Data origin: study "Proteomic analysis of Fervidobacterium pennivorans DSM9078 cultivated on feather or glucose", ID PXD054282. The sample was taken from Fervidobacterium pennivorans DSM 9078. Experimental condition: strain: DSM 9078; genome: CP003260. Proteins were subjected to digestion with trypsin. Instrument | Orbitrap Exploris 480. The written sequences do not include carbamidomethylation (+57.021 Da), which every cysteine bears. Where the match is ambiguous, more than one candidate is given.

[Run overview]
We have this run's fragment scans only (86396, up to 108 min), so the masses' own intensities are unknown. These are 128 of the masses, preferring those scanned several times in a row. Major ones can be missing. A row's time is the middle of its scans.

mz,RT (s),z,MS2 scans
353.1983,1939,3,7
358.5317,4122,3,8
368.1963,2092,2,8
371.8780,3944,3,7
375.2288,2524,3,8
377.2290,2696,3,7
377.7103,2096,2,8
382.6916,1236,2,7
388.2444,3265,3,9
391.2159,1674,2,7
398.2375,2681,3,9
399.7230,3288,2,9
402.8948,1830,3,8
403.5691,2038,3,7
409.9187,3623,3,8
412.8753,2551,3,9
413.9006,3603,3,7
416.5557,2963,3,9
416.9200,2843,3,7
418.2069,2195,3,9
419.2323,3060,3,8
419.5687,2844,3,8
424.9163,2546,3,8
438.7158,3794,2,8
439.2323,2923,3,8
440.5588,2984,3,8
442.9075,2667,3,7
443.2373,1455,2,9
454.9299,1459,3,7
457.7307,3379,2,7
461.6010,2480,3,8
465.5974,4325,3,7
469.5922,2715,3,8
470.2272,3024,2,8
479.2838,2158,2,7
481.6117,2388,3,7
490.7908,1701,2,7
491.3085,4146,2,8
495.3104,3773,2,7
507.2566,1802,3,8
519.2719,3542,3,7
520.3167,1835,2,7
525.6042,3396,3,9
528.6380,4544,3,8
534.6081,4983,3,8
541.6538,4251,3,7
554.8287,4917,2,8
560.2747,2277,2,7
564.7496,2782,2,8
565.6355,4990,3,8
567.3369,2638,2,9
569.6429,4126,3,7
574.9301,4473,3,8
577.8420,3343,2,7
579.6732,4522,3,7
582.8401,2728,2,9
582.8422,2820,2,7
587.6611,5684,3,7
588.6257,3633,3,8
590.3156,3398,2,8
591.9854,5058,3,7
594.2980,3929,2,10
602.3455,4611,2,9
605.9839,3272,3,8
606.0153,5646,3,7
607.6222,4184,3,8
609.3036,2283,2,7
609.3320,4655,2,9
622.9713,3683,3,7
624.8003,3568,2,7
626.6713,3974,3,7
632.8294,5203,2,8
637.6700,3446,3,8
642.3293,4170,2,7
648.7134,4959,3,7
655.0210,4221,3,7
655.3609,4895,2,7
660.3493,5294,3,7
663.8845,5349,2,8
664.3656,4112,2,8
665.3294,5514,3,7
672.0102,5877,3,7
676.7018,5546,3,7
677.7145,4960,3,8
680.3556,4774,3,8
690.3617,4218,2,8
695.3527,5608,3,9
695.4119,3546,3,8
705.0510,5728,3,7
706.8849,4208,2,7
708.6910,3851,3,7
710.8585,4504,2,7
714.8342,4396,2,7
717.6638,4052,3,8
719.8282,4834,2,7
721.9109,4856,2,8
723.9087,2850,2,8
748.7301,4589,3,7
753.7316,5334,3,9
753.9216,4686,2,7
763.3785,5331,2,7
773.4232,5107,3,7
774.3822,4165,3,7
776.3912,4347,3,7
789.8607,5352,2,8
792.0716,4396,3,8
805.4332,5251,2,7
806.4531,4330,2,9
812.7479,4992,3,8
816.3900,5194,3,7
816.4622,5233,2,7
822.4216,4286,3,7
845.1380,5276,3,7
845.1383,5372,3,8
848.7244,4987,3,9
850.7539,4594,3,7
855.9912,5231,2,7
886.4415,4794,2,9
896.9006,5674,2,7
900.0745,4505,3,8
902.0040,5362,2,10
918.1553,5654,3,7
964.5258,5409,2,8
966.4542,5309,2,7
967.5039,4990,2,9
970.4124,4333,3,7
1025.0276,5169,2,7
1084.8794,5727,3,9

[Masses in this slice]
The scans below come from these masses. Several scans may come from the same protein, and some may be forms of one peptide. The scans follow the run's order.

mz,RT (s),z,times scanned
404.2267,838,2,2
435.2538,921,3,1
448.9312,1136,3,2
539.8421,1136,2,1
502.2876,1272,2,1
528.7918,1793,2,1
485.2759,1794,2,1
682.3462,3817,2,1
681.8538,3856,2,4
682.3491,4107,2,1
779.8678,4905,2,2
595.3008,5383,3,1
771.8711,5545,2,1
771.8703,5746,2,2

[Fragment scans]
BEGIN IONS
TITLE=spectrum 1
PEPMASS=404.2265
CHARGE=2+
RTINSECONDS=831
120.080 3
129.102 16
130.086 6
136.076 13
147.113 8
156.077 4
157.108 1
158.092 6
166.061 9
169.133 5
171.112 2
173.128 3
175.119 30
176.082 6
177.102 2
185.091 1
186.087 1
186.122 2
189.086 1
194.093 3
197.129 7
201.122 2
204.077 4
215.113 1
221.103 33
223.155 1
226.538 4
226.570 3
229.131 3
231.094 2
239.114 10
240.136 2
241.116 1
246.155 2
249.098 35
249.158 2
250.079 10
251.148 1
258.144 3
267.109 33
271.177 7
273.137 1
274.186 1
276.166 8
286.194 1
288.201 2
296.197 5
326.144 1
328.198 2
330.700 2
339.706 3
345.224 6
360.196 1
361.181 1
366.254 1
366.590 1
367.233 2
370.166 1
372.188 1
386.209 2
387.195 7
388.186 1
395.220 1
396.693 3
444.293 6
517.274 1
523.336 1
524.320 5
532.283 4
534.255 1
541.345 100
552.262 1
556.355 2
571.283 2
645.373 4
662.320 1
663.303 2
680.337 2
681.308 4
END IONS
Ranked matches: {"EHPVVAR": "99%"}
Ion assignments:
y1-H2O 157.108
y1-NH3 158.092
int(PV-CO) 169.133
int(VA) 171.112
y1 175.119
int(PV) 197.129
y2-NH3 229.131
a2 239.114
y2 246.155
b2-H2O 249.098
b2 267.109
y5(2+) 271.177
int(PVV) 296.197
y3-NH3 328.198
y6(2+) 339.706
y3 345.224
int(PVVA) 367.233
precursor-H2O(2+) 395.220
y4 444.293
y5-NH3 524.320
y5 541.345

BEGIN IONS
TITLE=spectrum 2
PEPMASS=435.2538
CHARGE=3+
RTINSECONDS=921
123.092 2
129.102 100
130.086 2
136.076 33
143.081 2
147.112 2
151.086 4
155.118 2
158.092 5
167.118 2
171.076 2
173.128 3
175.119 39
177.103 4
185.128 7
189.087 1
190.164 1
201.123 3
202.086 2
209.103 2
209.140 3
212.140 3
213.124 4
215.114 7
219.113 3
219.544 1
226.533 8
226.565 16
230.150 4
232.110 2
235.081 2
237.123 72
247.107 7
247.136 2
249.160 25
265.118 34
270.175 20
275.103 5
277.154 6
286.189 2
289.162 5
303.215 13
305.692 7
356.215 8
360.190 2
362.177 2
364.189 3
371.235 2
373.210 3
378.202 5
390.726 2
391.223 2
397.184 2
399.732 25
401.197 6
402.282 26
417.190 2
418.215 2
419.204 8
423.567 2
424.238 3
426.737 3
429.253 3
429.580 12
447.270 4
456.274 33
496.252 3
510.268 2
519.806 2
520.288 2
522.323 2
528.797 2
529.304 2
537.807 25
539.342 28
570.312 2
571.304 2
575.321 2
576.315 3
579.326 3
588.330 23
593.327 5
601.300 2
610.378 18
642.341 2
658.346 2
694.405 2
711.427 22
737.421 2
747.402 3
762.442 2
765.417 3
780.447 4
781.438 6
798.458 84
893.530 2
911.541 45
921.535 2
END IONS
Ranked matches: {"KTYLSTAHVKR": "99%"}
Ion assignments:
imm Y 136.076
y1-NH3 158.092
int(ST-H2O) 171.076
int(LS-CO) 173.128
y1 175.119
int(ST) 189.087
int(LS) 201.123
int(AH) 209.103
b2-H2O 212.140
b2-NH3 213.124
b2 230.150
int(TY-CO) 237.123
int(TY-H2O) 247.107
int(YL-CO) 249.160
int(TY) 265.118
y4(2+) 270.175
int(YL) 277.154
y2-NH3 286.189
y2 303.215
y5(2+) 305.692
y6(2+) 356.215
int(TYL-H2O) 360.190
int(YLS) 364.189
int(LSTA) 373.210
int(TYL) 378.202
y7-H2O(2+) 390.726
y7-NH3(2+) 391.223
int(STAH) 397.184
y7(2+) 399.732
y3 402.282
precursor-H2O(3+) 429.253
precursor-NH3(3+) 429.580
y8-H2O(2+) 447.270
y8(2+) 456.274
y9-H2O(2+) 528.797
y9-H2O(2+) isotope 529.304
y9(2+) 537.807
y4 539.342
b5-H2O 575.321
y10-H2O(2+) 579.326
y10(2+) 588.330
b5 593.327
y5 610.378
y6-NH3 694.405
y6 711.427
a7 737.421
b7-H2O 747.402
b7 765.417
y7-H2O 780.447
y7-NH3 781.438
y7 798.458
y8-H2O 893.530
y8 911.541

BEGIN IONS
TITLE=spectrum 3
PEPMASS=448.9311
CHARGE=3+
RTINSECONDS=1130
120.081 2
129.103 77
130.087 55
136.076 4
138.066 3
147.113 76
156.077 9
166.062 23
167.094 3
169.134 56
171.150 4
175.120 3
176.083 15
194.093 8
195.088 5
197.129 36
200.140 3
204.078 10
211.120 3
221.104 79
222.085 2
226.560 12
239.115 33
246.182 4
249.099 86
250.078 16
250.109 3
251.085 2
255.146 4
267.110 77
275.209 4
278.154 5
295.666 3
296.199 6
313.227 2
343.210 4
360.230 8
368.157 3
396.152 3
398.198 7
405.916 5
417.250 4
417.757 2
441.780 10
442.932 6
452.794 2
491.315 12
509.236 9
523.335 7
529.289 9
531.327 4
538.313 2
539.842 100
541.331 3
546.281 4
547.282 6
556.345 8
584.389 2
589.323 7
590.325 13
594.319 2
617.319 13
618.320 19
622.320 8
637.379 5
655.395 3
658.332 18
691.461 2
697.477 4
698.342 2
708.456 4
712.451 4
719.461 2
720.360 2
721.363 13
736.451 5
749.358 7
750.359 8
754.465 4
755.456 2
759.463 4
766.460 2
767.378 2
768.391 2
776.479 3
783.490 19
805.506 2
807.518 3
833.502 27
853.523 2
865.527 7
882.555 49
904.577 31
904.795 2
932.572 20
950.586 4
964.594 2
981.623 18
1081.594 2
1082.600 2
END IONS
Relative to scan 1, the neutral mass is about 537.33 Da heavier. The peaks in common include that scan's b2. Shifted by that mass, divided by the ion's charge: that scan's y1 to 712.451 (y7 here), y2 to 783.490 (y8 here), y3 to 882.555 (y9 here), y4 to 981.623 (y10 here), y5(2+) to 539.842 (y11(2+) here).
Ranked matches: {"EHPVVARPVGGVK": "99%"}
Ion assignments:
y1-H2O 129.103
y1-NH3 130.087
y1 147.113
int(PV-CO) 169.134
int(PV) 197.129
a2 239.115
y2 246.182
b2-H2O 249.099
b2 267.110
int(PVV) 296.199
y11(3+) 360.230
y12(3+) 405.916
y9(2+) 441.780
precursor-H2O(3+) 442.932
y10(2+) 491.315
int(PVVAR) 523.335
y11-NH3(2+) 531.327
y11(2+) 539.842
y6 556.345
y7 712.451
y8-NH3 766.460
y8 783.490
y9-NH3 865.527
y9 882.555
y10-NH3 964.594
y10 981.623
b11-H2O 1081.594
b11-H2O isotope 1082.600
Likely co-fragmented peptide: AKIKIPAR (2+), giving y1 175.120, b2 200.140, b3 313.227, y3 343.210, y5 584.389, y6 697.477

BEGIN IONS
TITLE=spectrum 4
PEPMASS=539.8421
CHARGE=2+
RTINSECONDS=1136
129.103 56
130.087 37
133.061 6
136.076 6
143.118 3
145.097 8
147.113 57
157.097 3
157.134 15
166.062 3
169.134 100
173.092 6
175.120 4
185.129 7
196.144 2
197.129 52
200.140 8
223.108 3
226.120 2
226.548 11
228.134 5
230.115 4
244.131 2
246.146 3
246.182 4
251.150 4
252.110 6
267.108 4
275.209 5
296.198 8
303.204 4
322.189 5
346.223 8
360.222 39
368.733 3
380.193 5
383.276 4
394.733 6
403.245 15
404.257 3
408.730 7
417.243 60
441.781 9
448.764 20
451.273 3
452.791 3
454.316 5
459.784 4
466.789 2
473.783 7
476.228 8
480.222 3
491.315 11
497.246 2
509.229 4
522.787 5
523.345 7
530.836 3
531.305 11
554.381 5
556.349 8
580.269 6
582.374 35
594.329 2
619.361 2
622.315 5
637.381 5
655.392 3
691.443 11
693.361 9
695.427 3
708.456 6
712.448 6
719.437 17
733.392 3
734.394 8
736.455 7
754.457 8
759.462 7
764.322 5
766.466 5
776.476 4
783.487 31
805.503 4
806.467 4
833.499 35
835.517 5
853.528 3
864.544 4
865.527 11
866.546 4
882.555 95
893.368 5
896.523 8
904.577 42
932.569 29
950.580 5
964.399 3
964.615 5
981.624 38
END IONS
Relative to scan 3, the neutral mass is about 266.10 Da lighter. Shared peaks include that scan's y2, y6, y7, y8, y9, y9(2+), y10 and y10(2+).
Ranked matches: {"PVVARPVGGVK": "99%"}
Ion assignments:
y1-H2O 129.103
y1-NH3 130.087
y1 147.113
int(VG) 157.097
a2 169.134
b2 197.129
y2 246.182
b3 296.198
y3 303.204
y4 360.222
y9(2+) 441.781
b10(2+) 466.789
y10(2+) 491.315
precursor-H2O(2+) 530.836
y6 556.349
y7-NH3 695.427
y7 712.448
y8-NH3 766.466
b8 776.476
y8 783.487
a9 805.503
b9 833.499
y9-NH3 865.527
y9 882.555
a10 904.577
b10 932.569
y10 981.624

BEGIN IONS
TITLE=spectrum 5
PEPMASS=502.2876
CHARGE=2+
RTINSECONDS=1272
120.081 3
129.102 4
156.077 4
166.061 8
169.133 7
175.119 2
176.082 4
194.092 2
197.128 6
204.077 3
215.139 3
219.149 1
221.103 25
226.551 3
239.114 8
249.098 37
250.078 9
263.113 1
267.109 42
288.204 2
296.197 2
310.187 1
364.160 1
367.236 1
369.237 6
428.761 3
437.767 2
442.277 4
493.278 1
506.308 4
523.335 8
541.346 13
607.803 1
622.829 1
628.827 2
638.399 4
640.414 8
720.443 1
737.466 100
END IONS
Against scan 1, this peptide measures about 196.12 Da heavier. Recurring here: scan 1's b2. Moved by the same mass, divided by the ion's charge: scan 1's y2 to 442.277 (y4 here), y3 to 541.346 (y5 here), y4 to 640.414 (y6 here), y5 to 737.466 (y7 here), y5(2+) to 369.237 (y7(2+) here).
Ranked matches: {"EHPVVARPV": "99%"}
Ion assignments:
y2-H2O 197.128
y2 215.139
a2 239.114
b2-H2O 249.098
b2 267.109
int(PVV) 296.197
b3 364.160
int(PVVA) 367.236
y7(2+) 369.237
y8(2+) 437.767
y4 442.277
precursor-H2O(2+) 493.278
int(PVVAR) 523.335
y5 541.346
y6 640.414
y7-NH3 720.443
y7 737.466

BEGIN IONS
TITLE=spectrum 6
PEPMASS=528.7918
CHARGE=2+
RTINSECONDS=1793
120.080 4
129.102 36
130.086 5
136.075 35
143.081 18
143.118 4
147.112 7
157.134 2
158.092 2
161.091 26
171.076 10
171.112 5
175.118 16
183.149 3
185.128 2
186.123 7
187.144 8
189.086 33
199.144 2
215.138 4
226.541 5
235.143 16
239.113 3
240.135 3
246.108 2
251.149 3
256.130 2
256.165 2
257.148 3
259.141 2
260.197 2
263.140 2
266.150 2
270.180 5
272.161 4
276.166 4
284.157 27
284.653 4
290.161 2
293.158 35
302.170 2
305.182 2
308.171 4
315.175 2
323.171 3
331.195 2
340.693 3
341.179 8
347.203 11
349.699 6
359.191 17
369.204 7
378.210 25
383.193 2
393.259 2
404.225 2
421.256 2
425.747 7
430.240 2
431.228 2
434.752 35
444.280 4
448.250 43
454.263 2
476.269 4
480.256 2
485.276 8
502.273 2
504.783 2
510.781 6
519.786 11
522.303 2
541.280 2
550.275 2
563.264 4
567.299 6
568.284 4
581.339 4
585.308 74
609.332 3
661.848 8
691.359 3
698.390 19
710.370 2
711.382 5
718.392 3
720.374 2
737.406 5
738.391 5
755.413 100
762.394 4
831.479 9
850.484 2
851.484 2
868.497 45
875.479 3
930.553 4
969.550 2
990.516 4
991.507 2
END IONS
Ranked matches: {"STLGLHTATR": "99%"}
Ion assignments:
int(LG-CO) 143.118
y1-NH3 158.092
a2 161.091
b2-H2O 171.076
int(LG) 171.112
y1 175.118
int(TL-CO) 187.144
b2 189.086
int(TL) 215.138
int(HT) 239.113
int(LH) 251.149
y2-NH3 259.141
int(TLG) 272.161
y2 276.166
b3-H2O 284.157
y5(2+) 293.158
b3 302.170
int(GLH) 308.171
a4 331.195
y6-H2O(2+) 340.693
b4-H2O 341.179
y3 347.203
y6(2+) 349.699
b4 359.191
y7-H2O(2+) 369.204
y7(2+) 378.210
int(LGLH) 421.256
y8-H2O(2+) 425.747
y4-H2O 430.240
y4-NH3 431.228
y8(2+) 434.752
y4 448.250
b5-H2O 454.263
y9-H2O(2+) 476.269
y9(2+) 485.276
precursor-H2O(2+) 519.786
y5-H2O 567.299
y5-NH3 568.284
a6 581.339
y5 585.308
b6 609.332
y6 698.390
y7-H2O 737.406
y7-NH3 738.391
y7 755.413
y8-H2O 850.484
y8 868.497
y9 969.550

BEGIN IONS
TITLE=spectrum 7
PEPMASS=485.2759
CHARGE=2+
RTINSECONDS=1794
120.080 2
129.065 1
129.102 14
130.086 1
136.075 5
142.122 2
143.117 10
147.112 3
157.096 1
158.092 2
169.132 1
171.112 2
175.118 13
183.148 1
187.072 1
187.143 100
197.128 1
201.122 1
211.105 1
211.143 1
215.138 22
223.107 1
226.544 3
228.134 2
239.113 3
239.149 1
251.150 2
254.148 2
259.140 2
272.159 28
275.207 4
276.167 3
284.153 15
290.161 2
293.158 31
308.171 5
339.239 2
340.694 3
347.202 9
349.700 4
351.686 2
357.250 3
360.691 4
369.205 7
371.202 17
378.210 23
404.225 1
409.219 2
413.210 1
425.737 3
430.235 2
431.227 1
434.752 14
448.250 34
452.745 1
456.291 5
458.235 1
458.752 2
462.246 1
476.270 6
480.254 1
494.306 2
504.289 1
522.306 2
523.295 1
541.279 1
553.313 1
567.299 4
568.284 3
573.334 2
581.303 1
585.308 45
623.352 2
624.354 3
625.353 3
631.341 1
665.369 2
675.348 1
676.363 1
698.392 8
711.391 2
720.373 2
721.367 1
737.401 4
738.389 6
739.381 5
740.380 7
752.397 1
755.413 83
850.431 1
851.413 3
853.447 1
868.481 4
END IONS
Compared with scan 6, this peptide measures about 87.03 Da lighter. Recurring here: scan 6's y4, y5, y5(2+), y6, y6(2+), y7, y7(2+) and y8(2+). Shifted by that mass: that scan's b3 to 215.138 (b2 here), b4 to 272.159 (b3 here), b6 to 522.306 (b5 here).
Ranked matches: {"TLGLHTATR": "99%"}
Ion assignments:
int(LG-CO) 143.117
y1-NH3 158.092
int(LG) 171.112
y1 175.118
a2 187.143
b2-H2O 197.128
b2 215.138
int(HT) 239.113
int(LH) 251.150
b3-H2O 254.148
y2-NH3 259.140
b3 272.159
y2 276.167
y5-H2O(2+) 284.153
y5(2+) 293.158
int(GLH) 308.171
y6-H2O(2+) 340.694
y3 347.202
y6(2+) 349.700
y7-H2O(2+) 369.205
y7(2+) 378.210
int(GLHT) 409.219
y4-H2O 430.235
y4-NH3 431.227
y8(2+) 434.752
y4 448.250
precursor-H2O(2+) 476.270
a5 494.306
b5-H2O 504.289
b5 522.306
y5-H2O 567.299
y5-NH3 568.284
y5 585.308
b6 623.352
y6 698.392
y7-H2O 737.401
y7-NH3 738.389
y7 755.413

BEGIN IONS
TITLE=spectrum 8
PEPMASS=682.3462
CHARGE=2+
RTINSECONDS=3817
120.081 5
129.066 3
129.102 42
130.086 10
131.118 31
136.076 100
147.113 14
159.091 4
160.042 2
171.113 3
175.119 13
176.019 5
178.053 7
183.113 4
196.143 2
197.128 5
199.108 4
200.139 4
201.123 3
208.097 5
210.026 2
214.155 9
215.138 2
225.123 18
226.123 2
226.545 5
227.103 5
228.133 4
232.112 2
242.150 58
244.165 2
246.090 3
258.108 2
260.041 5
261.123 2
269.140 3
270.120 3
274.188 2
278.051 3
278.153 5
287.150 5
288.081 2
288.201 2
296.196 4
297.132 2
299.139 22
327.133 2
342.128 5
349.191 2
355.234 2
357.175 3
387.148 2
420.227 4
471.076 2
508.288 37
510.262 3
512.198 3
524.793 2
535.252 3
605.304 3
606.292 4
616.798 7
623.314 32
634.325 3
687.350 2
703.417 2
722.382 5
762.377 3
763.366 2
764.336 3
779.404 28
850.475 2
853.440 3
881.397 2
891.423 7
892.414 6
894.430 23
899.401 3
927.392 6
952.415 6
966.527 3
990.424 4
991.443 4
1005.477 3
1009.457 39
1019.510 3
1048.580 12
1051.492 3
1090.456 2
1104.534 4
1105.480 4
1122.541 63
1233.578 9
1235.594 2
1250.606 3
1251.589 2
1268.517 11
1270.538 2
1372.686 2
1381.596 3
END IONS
Ranked matches: {"IQIDDGVN[Deamidated]GYLR": "99%"}
Ion assignments:
imm Y 136.076
y1 175.119
a2 214.155
b2-NH3 225.123
b2 242.150
int(DDG) 288.081
y2 288.201
b3 355.234
int(QID) 357.175
int(DDGV) 387.148
y4 508.288
y5-NH3 606.292
y11-H2O(2+) 616.798
y5 623.314
y6 722.382
y7-NH3 762.377
y7 779.404
y8 894.430
y9-H2O 991.443
y9 1009.457
y10-H2O 1104.534
y10 1122.541
y11-NH3 1233.578
y11 1250.606

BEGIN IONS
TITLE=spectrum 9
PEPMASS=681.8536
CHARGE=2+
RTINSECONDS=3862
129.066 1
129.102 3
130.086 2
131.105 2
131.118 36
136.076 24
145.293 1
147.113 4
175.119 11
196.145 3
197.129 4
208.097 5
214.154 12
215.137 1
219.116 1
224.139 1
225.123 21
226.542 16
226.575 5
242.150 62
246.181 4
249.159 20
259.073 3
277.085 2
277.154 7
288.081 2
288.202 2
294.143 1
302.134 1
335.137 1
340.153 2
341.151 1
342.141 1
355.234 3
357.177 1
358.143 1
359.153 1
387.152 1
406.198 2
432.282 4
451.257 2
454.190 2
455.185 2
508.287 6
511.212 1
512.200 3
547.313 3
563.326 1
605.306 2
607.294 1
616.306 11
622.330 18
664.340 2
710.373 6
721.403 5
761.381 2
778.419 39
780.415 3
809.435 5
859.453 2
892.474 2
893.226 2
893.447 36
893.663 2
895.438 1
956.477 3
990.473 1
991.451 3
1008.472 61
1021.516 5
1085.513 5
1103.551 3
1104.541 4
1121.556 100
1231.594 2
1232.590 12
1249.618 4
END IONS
Against scan 8, this peptide measures about 0.99 Da lighter. Shared peaks include that scan's b2, b3, y1, y2 and y4. Moved by the same mass: that scan's y5 to 622.330, y6 to 721.403, y7 to 778.419, y8 to 893.447, y9 to 1008.472.
Ranked matches: {"IQIDDGVNGYLR": "99%"}
Ion assignments:
imm Y 136.076
y1 175.119
a2 214.154
b2-H2O 224.139
b2-NH3 225.123
b2 242.150
int(YL-CO) 249.159
int(YL) 277.154
int(DDG) 288.081
y2 288.202
int(NGY) 335.137
b3 355.234
int(QID) 357.177
int(DDGV) 387.152
y4 508.287
y5-NH3 605.306
y11-H2O(2+) 616.306
y5 622.330
y6 721.403
y7 778.419
y8 893.447
y9-NH3 991.451
y9 1008.472
y10-H2O 1103.551
y10-NH3 1104.541
y10 1121.556
y11-H2O 1231.594
y11-NH3 1232.590
y11 1249.618

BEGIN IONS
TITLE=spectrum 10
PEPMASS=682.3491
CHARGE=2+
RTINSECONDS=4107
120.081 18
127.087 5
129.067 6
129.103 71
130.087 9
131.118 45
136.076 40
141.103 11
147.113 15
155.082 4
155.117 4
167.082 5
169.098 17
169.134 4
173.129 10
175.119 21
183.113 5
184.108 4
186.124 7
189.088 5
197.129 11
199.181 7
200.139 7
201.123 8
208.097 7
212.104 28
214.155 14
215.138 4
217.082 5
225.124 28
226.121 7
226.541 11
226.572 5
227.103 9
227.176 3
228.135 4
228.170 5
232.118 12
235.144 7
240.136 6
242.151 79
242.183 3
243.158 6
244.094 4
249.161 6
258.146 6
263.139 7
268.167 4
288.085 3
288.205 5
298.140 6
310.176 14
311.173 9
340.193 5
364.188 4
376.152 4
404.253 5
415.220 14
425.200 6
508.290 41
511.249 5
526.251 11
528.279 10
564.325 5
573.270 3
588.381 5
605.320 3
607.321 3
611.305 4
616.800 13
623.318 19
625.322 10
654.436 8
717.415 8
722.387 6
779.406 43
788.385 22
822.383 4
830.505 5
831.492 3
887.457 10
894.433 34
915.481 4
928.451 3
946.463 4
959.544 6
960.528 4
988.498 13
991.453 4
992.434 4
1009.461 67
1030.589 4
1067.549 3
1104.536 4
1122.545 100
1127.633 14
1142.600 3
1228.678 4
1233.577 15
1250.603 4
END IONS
The same precursor as scan 8, but 5 min later. The peaks in common include that scan's y4, y5, y6, y7, y8, y9, y10 and y11.
Ranked matches: {"IQIDDGVN[Deamidated]GYLR": "99%"}
Ion assignments:
imm Y 136.076
y1 175.119
a2 214.155
b2-NH3 225.124
b2 242.151
int(DDG) 288.085
y2 288.205
y4 508.290
y11-H2O(2+) 616.800
y5 623.318
y6 722.387
y7 779.406
y8 894.433
y9-H2O 991.453
y9-NH3 992.434
y9 1009.461
y10-H2O 1104.536
y10 1122.545
y11-NH3 1233.577
y11 1250.603

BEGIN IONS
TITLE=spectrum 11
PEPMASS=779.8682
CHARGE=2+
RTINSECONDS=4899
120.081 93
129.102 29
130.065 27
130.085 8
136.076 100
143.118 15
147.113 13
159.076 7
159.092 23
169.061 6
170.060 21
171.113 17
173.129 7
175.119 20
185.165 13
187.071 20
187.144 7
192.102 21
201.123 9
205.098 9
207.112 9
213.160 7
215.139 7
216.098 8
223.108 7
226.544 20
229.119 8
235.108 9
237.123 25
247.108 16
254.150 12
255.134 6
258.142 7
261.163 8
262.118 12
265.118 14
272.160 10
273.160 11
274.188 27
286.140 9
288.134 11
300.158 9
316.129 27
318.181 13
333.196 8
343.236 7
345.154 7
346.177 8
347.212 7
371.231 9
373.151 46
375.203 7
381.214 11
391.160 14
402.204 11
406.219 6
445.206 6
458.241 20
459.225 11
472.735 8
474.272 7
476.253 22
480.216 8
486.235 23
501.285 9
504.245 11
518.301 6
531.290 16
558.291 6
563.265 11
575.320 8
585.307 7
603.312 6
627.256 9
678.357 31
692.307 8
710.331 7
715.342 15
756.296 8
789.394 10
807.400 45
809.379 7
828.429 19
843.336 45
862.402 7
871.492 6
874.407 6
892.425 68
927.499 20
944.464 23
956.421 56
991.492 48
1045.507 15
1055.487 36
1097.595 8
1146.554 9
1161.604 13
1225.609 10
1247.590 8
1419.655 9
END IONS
Ranked matches: {"EGFGLVISEM[Oxidation]M[Oxidation]WK": "99%"}
Ion assignments:
imm F 120.081
y1-H2O 129.102
y1-NH3 130.085
y1 147.113
a2 159.076
imm W 159.092
b2-H2O 169.061
b2 187.071
int(GFG) 262.118
b3-H2O 316.129
int(FGL) 318.181
y2 333.196
b4-H2O 373.151
int(GFGL) 375.203
b4 391.160
a5 476.253
b5-H2O 486.235
b5 504.245
y4-CH4SO 563.265
a6 575.320
b6-H2O 585.307
b6 603.312
y4 627.256
y5-CH4SO 692.307
y12(2+) 715.342
y5 756.296
y6 843.336
y7-CH4SO 892.425
y7 956.421
y8-CH4SO 991.492
y8 1055.487

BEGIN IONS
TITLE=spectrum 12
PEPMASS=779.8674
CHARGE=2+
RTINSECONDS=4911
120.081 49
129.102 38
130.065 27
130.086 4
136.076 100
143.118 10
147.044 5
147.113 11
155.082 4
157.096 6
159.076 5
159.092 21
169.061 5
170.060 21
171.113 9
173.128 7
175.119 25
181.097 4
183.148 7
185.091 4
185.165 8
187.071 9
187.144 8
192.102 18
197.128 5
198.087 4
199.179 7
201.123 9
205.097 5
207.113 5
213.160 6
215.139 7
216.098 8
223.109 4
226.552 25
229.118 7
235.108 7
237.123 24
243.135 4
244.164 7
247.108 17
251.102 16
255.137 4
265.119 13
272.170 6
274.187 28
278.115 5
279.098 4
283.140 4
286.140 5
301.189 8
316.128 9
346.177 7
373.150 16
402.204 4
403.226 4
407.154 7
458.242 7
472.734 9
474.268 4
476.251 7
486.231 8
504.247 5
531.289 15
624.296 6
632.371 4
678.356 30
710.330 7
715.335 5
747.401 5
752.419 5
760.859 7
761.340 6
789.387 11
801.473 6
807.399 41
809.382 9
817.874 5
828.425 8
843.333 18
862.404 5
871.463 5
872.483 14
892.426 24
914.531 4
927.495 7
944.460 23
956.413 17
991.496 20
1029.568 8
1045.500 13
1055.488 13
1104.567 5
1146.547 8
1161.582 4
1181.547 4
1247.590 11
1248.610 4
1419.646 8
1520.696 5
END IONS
The same precursor as scan 11 and at about the same time. Recurring here: that scan's b2, b5, y1, y6, y7, y8 and y12(2+).
Ranked matches: {"EGFGLVISEM[Oxidation]M[Oxidation]WK": "99%"}
Ion assignments:
imm F 120.081
y1-H2O 129.102
y1-NH3 130.086
y1 147.113
a2 159.076
imm W 159.092
b2-H2O 169.061
b2 187.071
b3-H2O 316.128
b4-H2O 373.150
a5 476.251
b5-H2O 486.231
b5 504.247
y12(2+) 715.335
y6 843.333
y7-CH4SO 892.426
y7 956.413
y8-CH4SO 991.496
y8 1055.488
y9-CH4SO 1104.567

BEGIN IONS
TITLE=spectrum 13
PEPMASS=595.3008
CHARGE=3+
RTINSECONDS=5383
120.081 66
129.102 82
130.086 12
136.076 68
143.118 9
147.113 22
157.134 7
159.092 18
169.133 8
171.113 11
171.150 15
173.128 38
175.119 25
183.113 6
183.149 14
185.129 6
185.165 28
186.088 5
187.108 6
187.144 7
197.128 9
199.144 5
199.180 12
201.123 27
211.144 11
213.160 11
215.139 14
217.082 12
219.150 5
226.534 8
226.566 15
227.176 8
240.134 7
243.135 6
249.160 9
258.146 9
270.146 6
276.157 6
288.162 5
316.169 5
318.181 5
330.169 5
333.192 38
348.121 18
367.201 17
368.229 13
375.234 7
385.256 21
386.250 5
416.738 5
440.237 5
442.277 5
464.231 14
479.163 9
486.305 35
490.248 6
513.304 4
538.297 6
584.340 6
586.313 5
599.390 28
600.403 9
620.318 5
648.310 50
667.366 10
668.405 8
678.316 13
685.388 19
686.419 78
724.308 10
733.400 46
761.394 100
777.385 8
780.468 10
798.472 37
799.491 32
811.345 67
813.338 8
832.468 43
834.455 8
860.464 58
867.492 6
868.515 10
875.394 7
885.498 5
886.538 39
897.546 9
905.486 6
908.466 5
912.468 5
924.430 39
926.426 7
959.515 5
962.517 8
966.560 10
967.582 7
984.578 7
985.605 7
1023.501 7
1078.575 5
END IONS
Ranked matches: {"TREGFGLVISEMMWK": "99%"}
Ion assignments:
imm F 120.081
y1-H2O 129.102
y1-NH3 130.086
y1 147.113
imm W 159.092
y2-NH3 316.169
int(FGL) 318.181
y2 333.192
int(SEM) 348.121
y3 464.231
int(SEMM) 479.163
b11-H2O(2+) 586.313
a6 620.318
b6 648.310
a7 733.400
b7 761.394
y6 811.345
a8 832.468
b8 860.464
y7 924.430
y8 1023.501

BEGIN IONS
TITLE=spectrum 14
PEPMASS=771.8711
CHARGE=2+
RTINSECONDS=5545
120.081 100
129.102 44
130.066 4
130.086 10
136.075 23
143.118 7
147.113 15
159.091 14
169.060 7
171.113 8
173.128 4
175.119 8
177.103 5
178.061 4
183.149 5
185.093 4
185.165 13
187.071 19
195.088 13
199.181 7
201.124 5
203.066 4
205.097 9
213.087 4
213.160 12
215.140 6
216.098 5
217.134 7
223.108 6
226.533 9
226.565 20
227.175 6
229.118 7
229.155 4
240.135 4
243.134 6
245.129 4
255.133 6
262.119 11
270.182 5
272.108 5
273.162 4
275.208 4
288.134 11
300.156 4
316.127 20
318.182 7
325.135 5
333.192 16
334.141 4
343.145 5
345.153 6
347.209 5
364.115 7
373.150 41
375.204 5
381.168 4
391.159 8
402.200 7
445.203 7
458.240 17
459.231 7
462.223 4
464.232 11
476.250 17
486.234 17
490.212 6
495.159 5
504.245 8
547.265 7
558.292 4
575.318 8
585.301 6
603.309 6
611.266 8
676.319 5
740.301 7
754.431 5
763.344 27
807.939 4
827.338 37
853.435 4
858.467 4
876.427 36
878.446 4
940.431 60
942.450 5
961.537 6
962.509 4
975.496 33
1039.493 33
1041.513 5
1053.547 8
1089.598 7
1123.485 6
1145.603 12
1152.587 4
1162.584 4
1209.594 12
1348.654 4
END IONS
Compared with scan 12, the neutral mass is about 15.99 Da lighter. The peaks in common include that scan's b2, b5 and y1. Shifted by that mass: that scan's y6 to 827.338, y7 to 940.431, y8 to 1039.493.
Ranked matches: {"EGFGLVISEM[Oxidation]MWK": "95%"}
Ion assignments:
imm F 120.081
y1-H2O 129.102
y1-NH3 130.086
int(GL-CO) 143.118
y1 147.113
imm W 159.091
b2-H2O 169.060
int(GL) 171.113
int(IS-CO) 173.128
int(GF-CO) 177.103
int(LV-CO) 185.165
b2 187.071
int(IS) 201.124
int(GF) 205.097
int(LV) 213.160
int(GFG) 262.119
int(GLV) 270.182
b3-H2O 316.127
int(FGL) 318.182
y2 333.192
b3 334.141
int(SEM[Oxidation]) 364.115
b4-H2O 373.150
int(GFGL) 375.204
b4 391.159
y3 464.232
a5 476.250
b5-H2O 486.234
int(SEM[Oxidation]M) 495.159
b5 504.245
y4-CH4SO 547.265
a6 575.318
b6-H2O 585.301
b6 603.309
y4 611.266
y5 740.301
precursor-NH3(2+) 763.344
y6 827.338
y7-CH4SO 876.427
y7 940.431
y8-CH4SO 975.496
y8 1039.493
y10-CH4SO 1145.603
y9 1152.587
y10 1209.594

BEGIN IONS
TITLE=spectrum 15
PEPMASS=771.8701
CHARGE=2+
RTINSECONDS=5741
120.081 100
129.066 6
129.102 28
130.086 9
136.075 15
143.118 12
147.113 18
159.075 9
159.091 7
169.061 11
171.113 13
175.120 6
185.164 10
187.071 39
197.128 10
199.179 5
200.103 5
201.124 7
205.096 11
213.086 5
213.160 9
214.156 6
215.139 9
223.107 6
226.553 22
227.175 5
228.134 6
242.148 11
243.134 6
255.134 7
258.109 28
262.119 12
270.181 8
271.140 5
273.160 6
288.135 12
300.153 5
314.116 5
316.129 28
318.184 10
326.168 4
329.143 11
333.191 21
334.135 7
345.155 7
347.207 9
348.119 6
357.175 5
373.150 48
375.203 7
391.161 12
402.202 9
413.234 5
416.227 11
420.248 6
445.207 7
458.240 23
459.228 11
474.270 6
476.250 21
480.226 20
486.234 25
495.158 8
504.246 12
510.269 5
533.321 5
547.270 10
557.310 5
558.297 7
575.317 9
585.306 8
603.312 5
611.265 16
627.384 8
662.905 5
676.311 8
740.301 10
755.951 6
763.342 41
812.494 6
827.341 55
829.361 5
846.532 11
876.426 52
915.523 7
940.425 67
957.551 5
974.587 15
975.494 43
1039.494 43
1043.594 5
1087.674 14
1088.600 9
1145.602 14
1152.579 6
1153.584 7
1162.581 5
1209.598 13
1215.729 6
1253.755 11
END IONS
The same precursor as scan 14, but 3 min later. A modification may sit on another residue here, which would move the fragments between the two sites. Recurring here: that scan's y1, y2, y4, y6, y7, y8, y9 and y10.
Ranked matches: {"EGFGLVISEMM[Oxidation]WK": "95%"}
Ion assignments:
imm F 120.081
y1-H2O 129.102
y1-NH3 130.086
int(GL-CO) 143.118
y1 147.113
a2 159.075
imm W 159.091
b2-H2O 169.061
int(GL) 171.113
int(LV-CO) 185.164
b2 187.071
int(IS) 201.124
int(GF) 205.096
int(LV) 213.160
int(GFG) 262.119
int(GLV) 270.181
b3-H2O 316.129
y2 333.191
b3 334.135
int(SEM) 348.119
b4-H2O 373.150
int(GFGL) 375.203
b4 391.161
y3-CH4SO 416.227
a5 476.250
y3 480.226
b5-H2O 486.234
int(SEMM[Oxidation]) 495.158
b5 504.246
y4-CH4SO 547.270
a6 575.317
b6-H2O 585.306
b6 603.312
y4 611.265
y5-CH4SO 676.311
y6-CH4SO 763.342
y6 827.341
y7-CH4SO 876.426
y7 940.425
y8-CH4SO 975.494
y8 1039.494
y10-CH4SO 1145.602
y9 1152.579
y9 isotope 1153.584
y10 1209.598

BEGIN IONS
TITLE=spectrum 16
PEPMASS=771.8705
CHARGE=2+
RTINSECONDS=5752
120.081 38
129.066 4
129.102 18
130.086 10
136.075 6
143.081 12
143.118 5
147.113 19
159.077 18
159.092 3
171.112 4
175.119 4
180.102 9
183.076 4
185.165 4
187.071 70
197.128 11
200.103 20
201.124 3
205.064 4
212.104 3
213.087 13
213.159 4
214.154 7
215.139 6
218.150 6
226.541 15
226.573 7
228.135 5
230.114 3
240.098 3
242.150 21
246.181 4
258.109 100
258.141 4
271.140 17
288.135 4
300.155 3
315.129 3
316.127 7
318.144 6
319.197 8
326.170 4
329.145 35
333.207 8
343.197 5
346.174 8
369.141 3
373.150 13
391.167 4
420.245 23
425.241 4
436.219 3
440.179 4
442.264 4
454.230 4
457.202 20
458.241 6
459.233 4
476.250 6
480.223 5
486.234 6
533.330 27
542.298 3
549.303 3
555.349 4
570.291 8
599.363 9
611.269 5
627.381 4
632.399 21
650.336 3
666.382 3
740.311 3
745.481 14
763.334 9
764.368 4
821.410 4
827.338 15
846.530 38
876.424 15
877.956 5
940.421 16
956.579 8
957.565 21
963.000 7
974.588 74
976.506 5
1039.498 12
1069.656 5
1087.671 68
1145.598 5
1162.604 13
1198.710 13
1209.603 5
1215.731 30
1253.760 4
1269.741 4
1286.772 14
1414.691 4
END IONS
Same precursor as scan 15 and at about the same time. The peaks in common include that scan's b4, y1, y3, y4, y6, y7, y8 and y10.
Ranked matches: {"EGFGLVISEMM[Oxidation]WK": "90%", "EGFGLVISEM[Oxidation]MWK": "5%"}
Same sequence; the site is what is uncertain.
Ion assignments for the first candidate:
imm F 120.081
y1-H2O 129.102
y1-NH3 130.086
y1 147.113
a2 159.077
imm W 159.092
b2 187.071
b3-H2O 316.127
b4-H2O 373.150
b4 391.167
y3 480.223
b5-H2O 486.234
y4 611.269
y5 740.311
y6 827.338
y7-CH4SO 876.424
y7 940.421
y8 1039.498
y10-CH4SO 1145.598
y10 1209.603
Likely co-fragmented peptide: GALM[Oxidation]GILNIDHPDIEEFITAK (3+), giving b2 129.066, y2 218.150, b3 242.150, y3 319.197, y10 1162.604, y12 1414.691

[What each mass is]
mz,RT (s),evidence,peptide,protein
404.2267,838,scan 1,EHPVVAR,Glycosyltransferase (H9UAU7)
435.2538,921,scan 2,KTYLSTAHVKR,Glycosyltransferase (H9UAU7)
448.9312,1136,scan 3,EHPVVARPVGGVK,Glycosyltransferase (H9UAU7)
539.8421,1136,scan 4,PVVARPVGGVK,Glycosyltransferase (H9UAU7)
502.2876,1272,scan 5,EHPVVARPV,Glycosyltransferase (H9UAU7)
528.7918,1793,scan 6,STLGLHTATR,Glycosyltransferase (H9UAU7)
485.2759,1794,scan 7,TLGLHTATR,Glycosyltransferase (H9UAU7)
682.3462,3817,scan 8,IQIDDGVN[Deamidated]GYLR,Glycosyltransferase (H9UAU7)
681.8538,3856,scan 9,IQIDDGVNGYLR,Glycosyltransferase (H9UAU7)
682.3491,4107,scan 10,IQIDDGVN[Deamidated]GYLR,Glycosyltransferase (H9UAU7)
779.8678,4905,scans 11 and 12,EGFGLVISEM[Oxidation]M[Oxidation]WK,Glycosyltransferase (H9UAU7)
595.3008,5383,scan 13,TREGFGLVISEMMWK,Glycosyltransferase (H9UAU7)
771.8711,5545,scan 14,EGFGLVISEM[Oxidation]MWK,Glycosyltransferase (H9UAU7)
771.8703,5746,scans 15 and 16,EGFGLVISEMM[Oxidation]WK,Glycosyltransferase (H9UAU7)

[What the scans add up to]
- Scans 1, 2, 3, 4, 5, 6, 7, 8, 9, 10, 11, 12, 13, 14, 15 and 16: 10 peptides of Glycosyltransferase (Ferpe_0502, H9UAU7). These scans cover residues 306-353 and 386-396 of its 406 residues.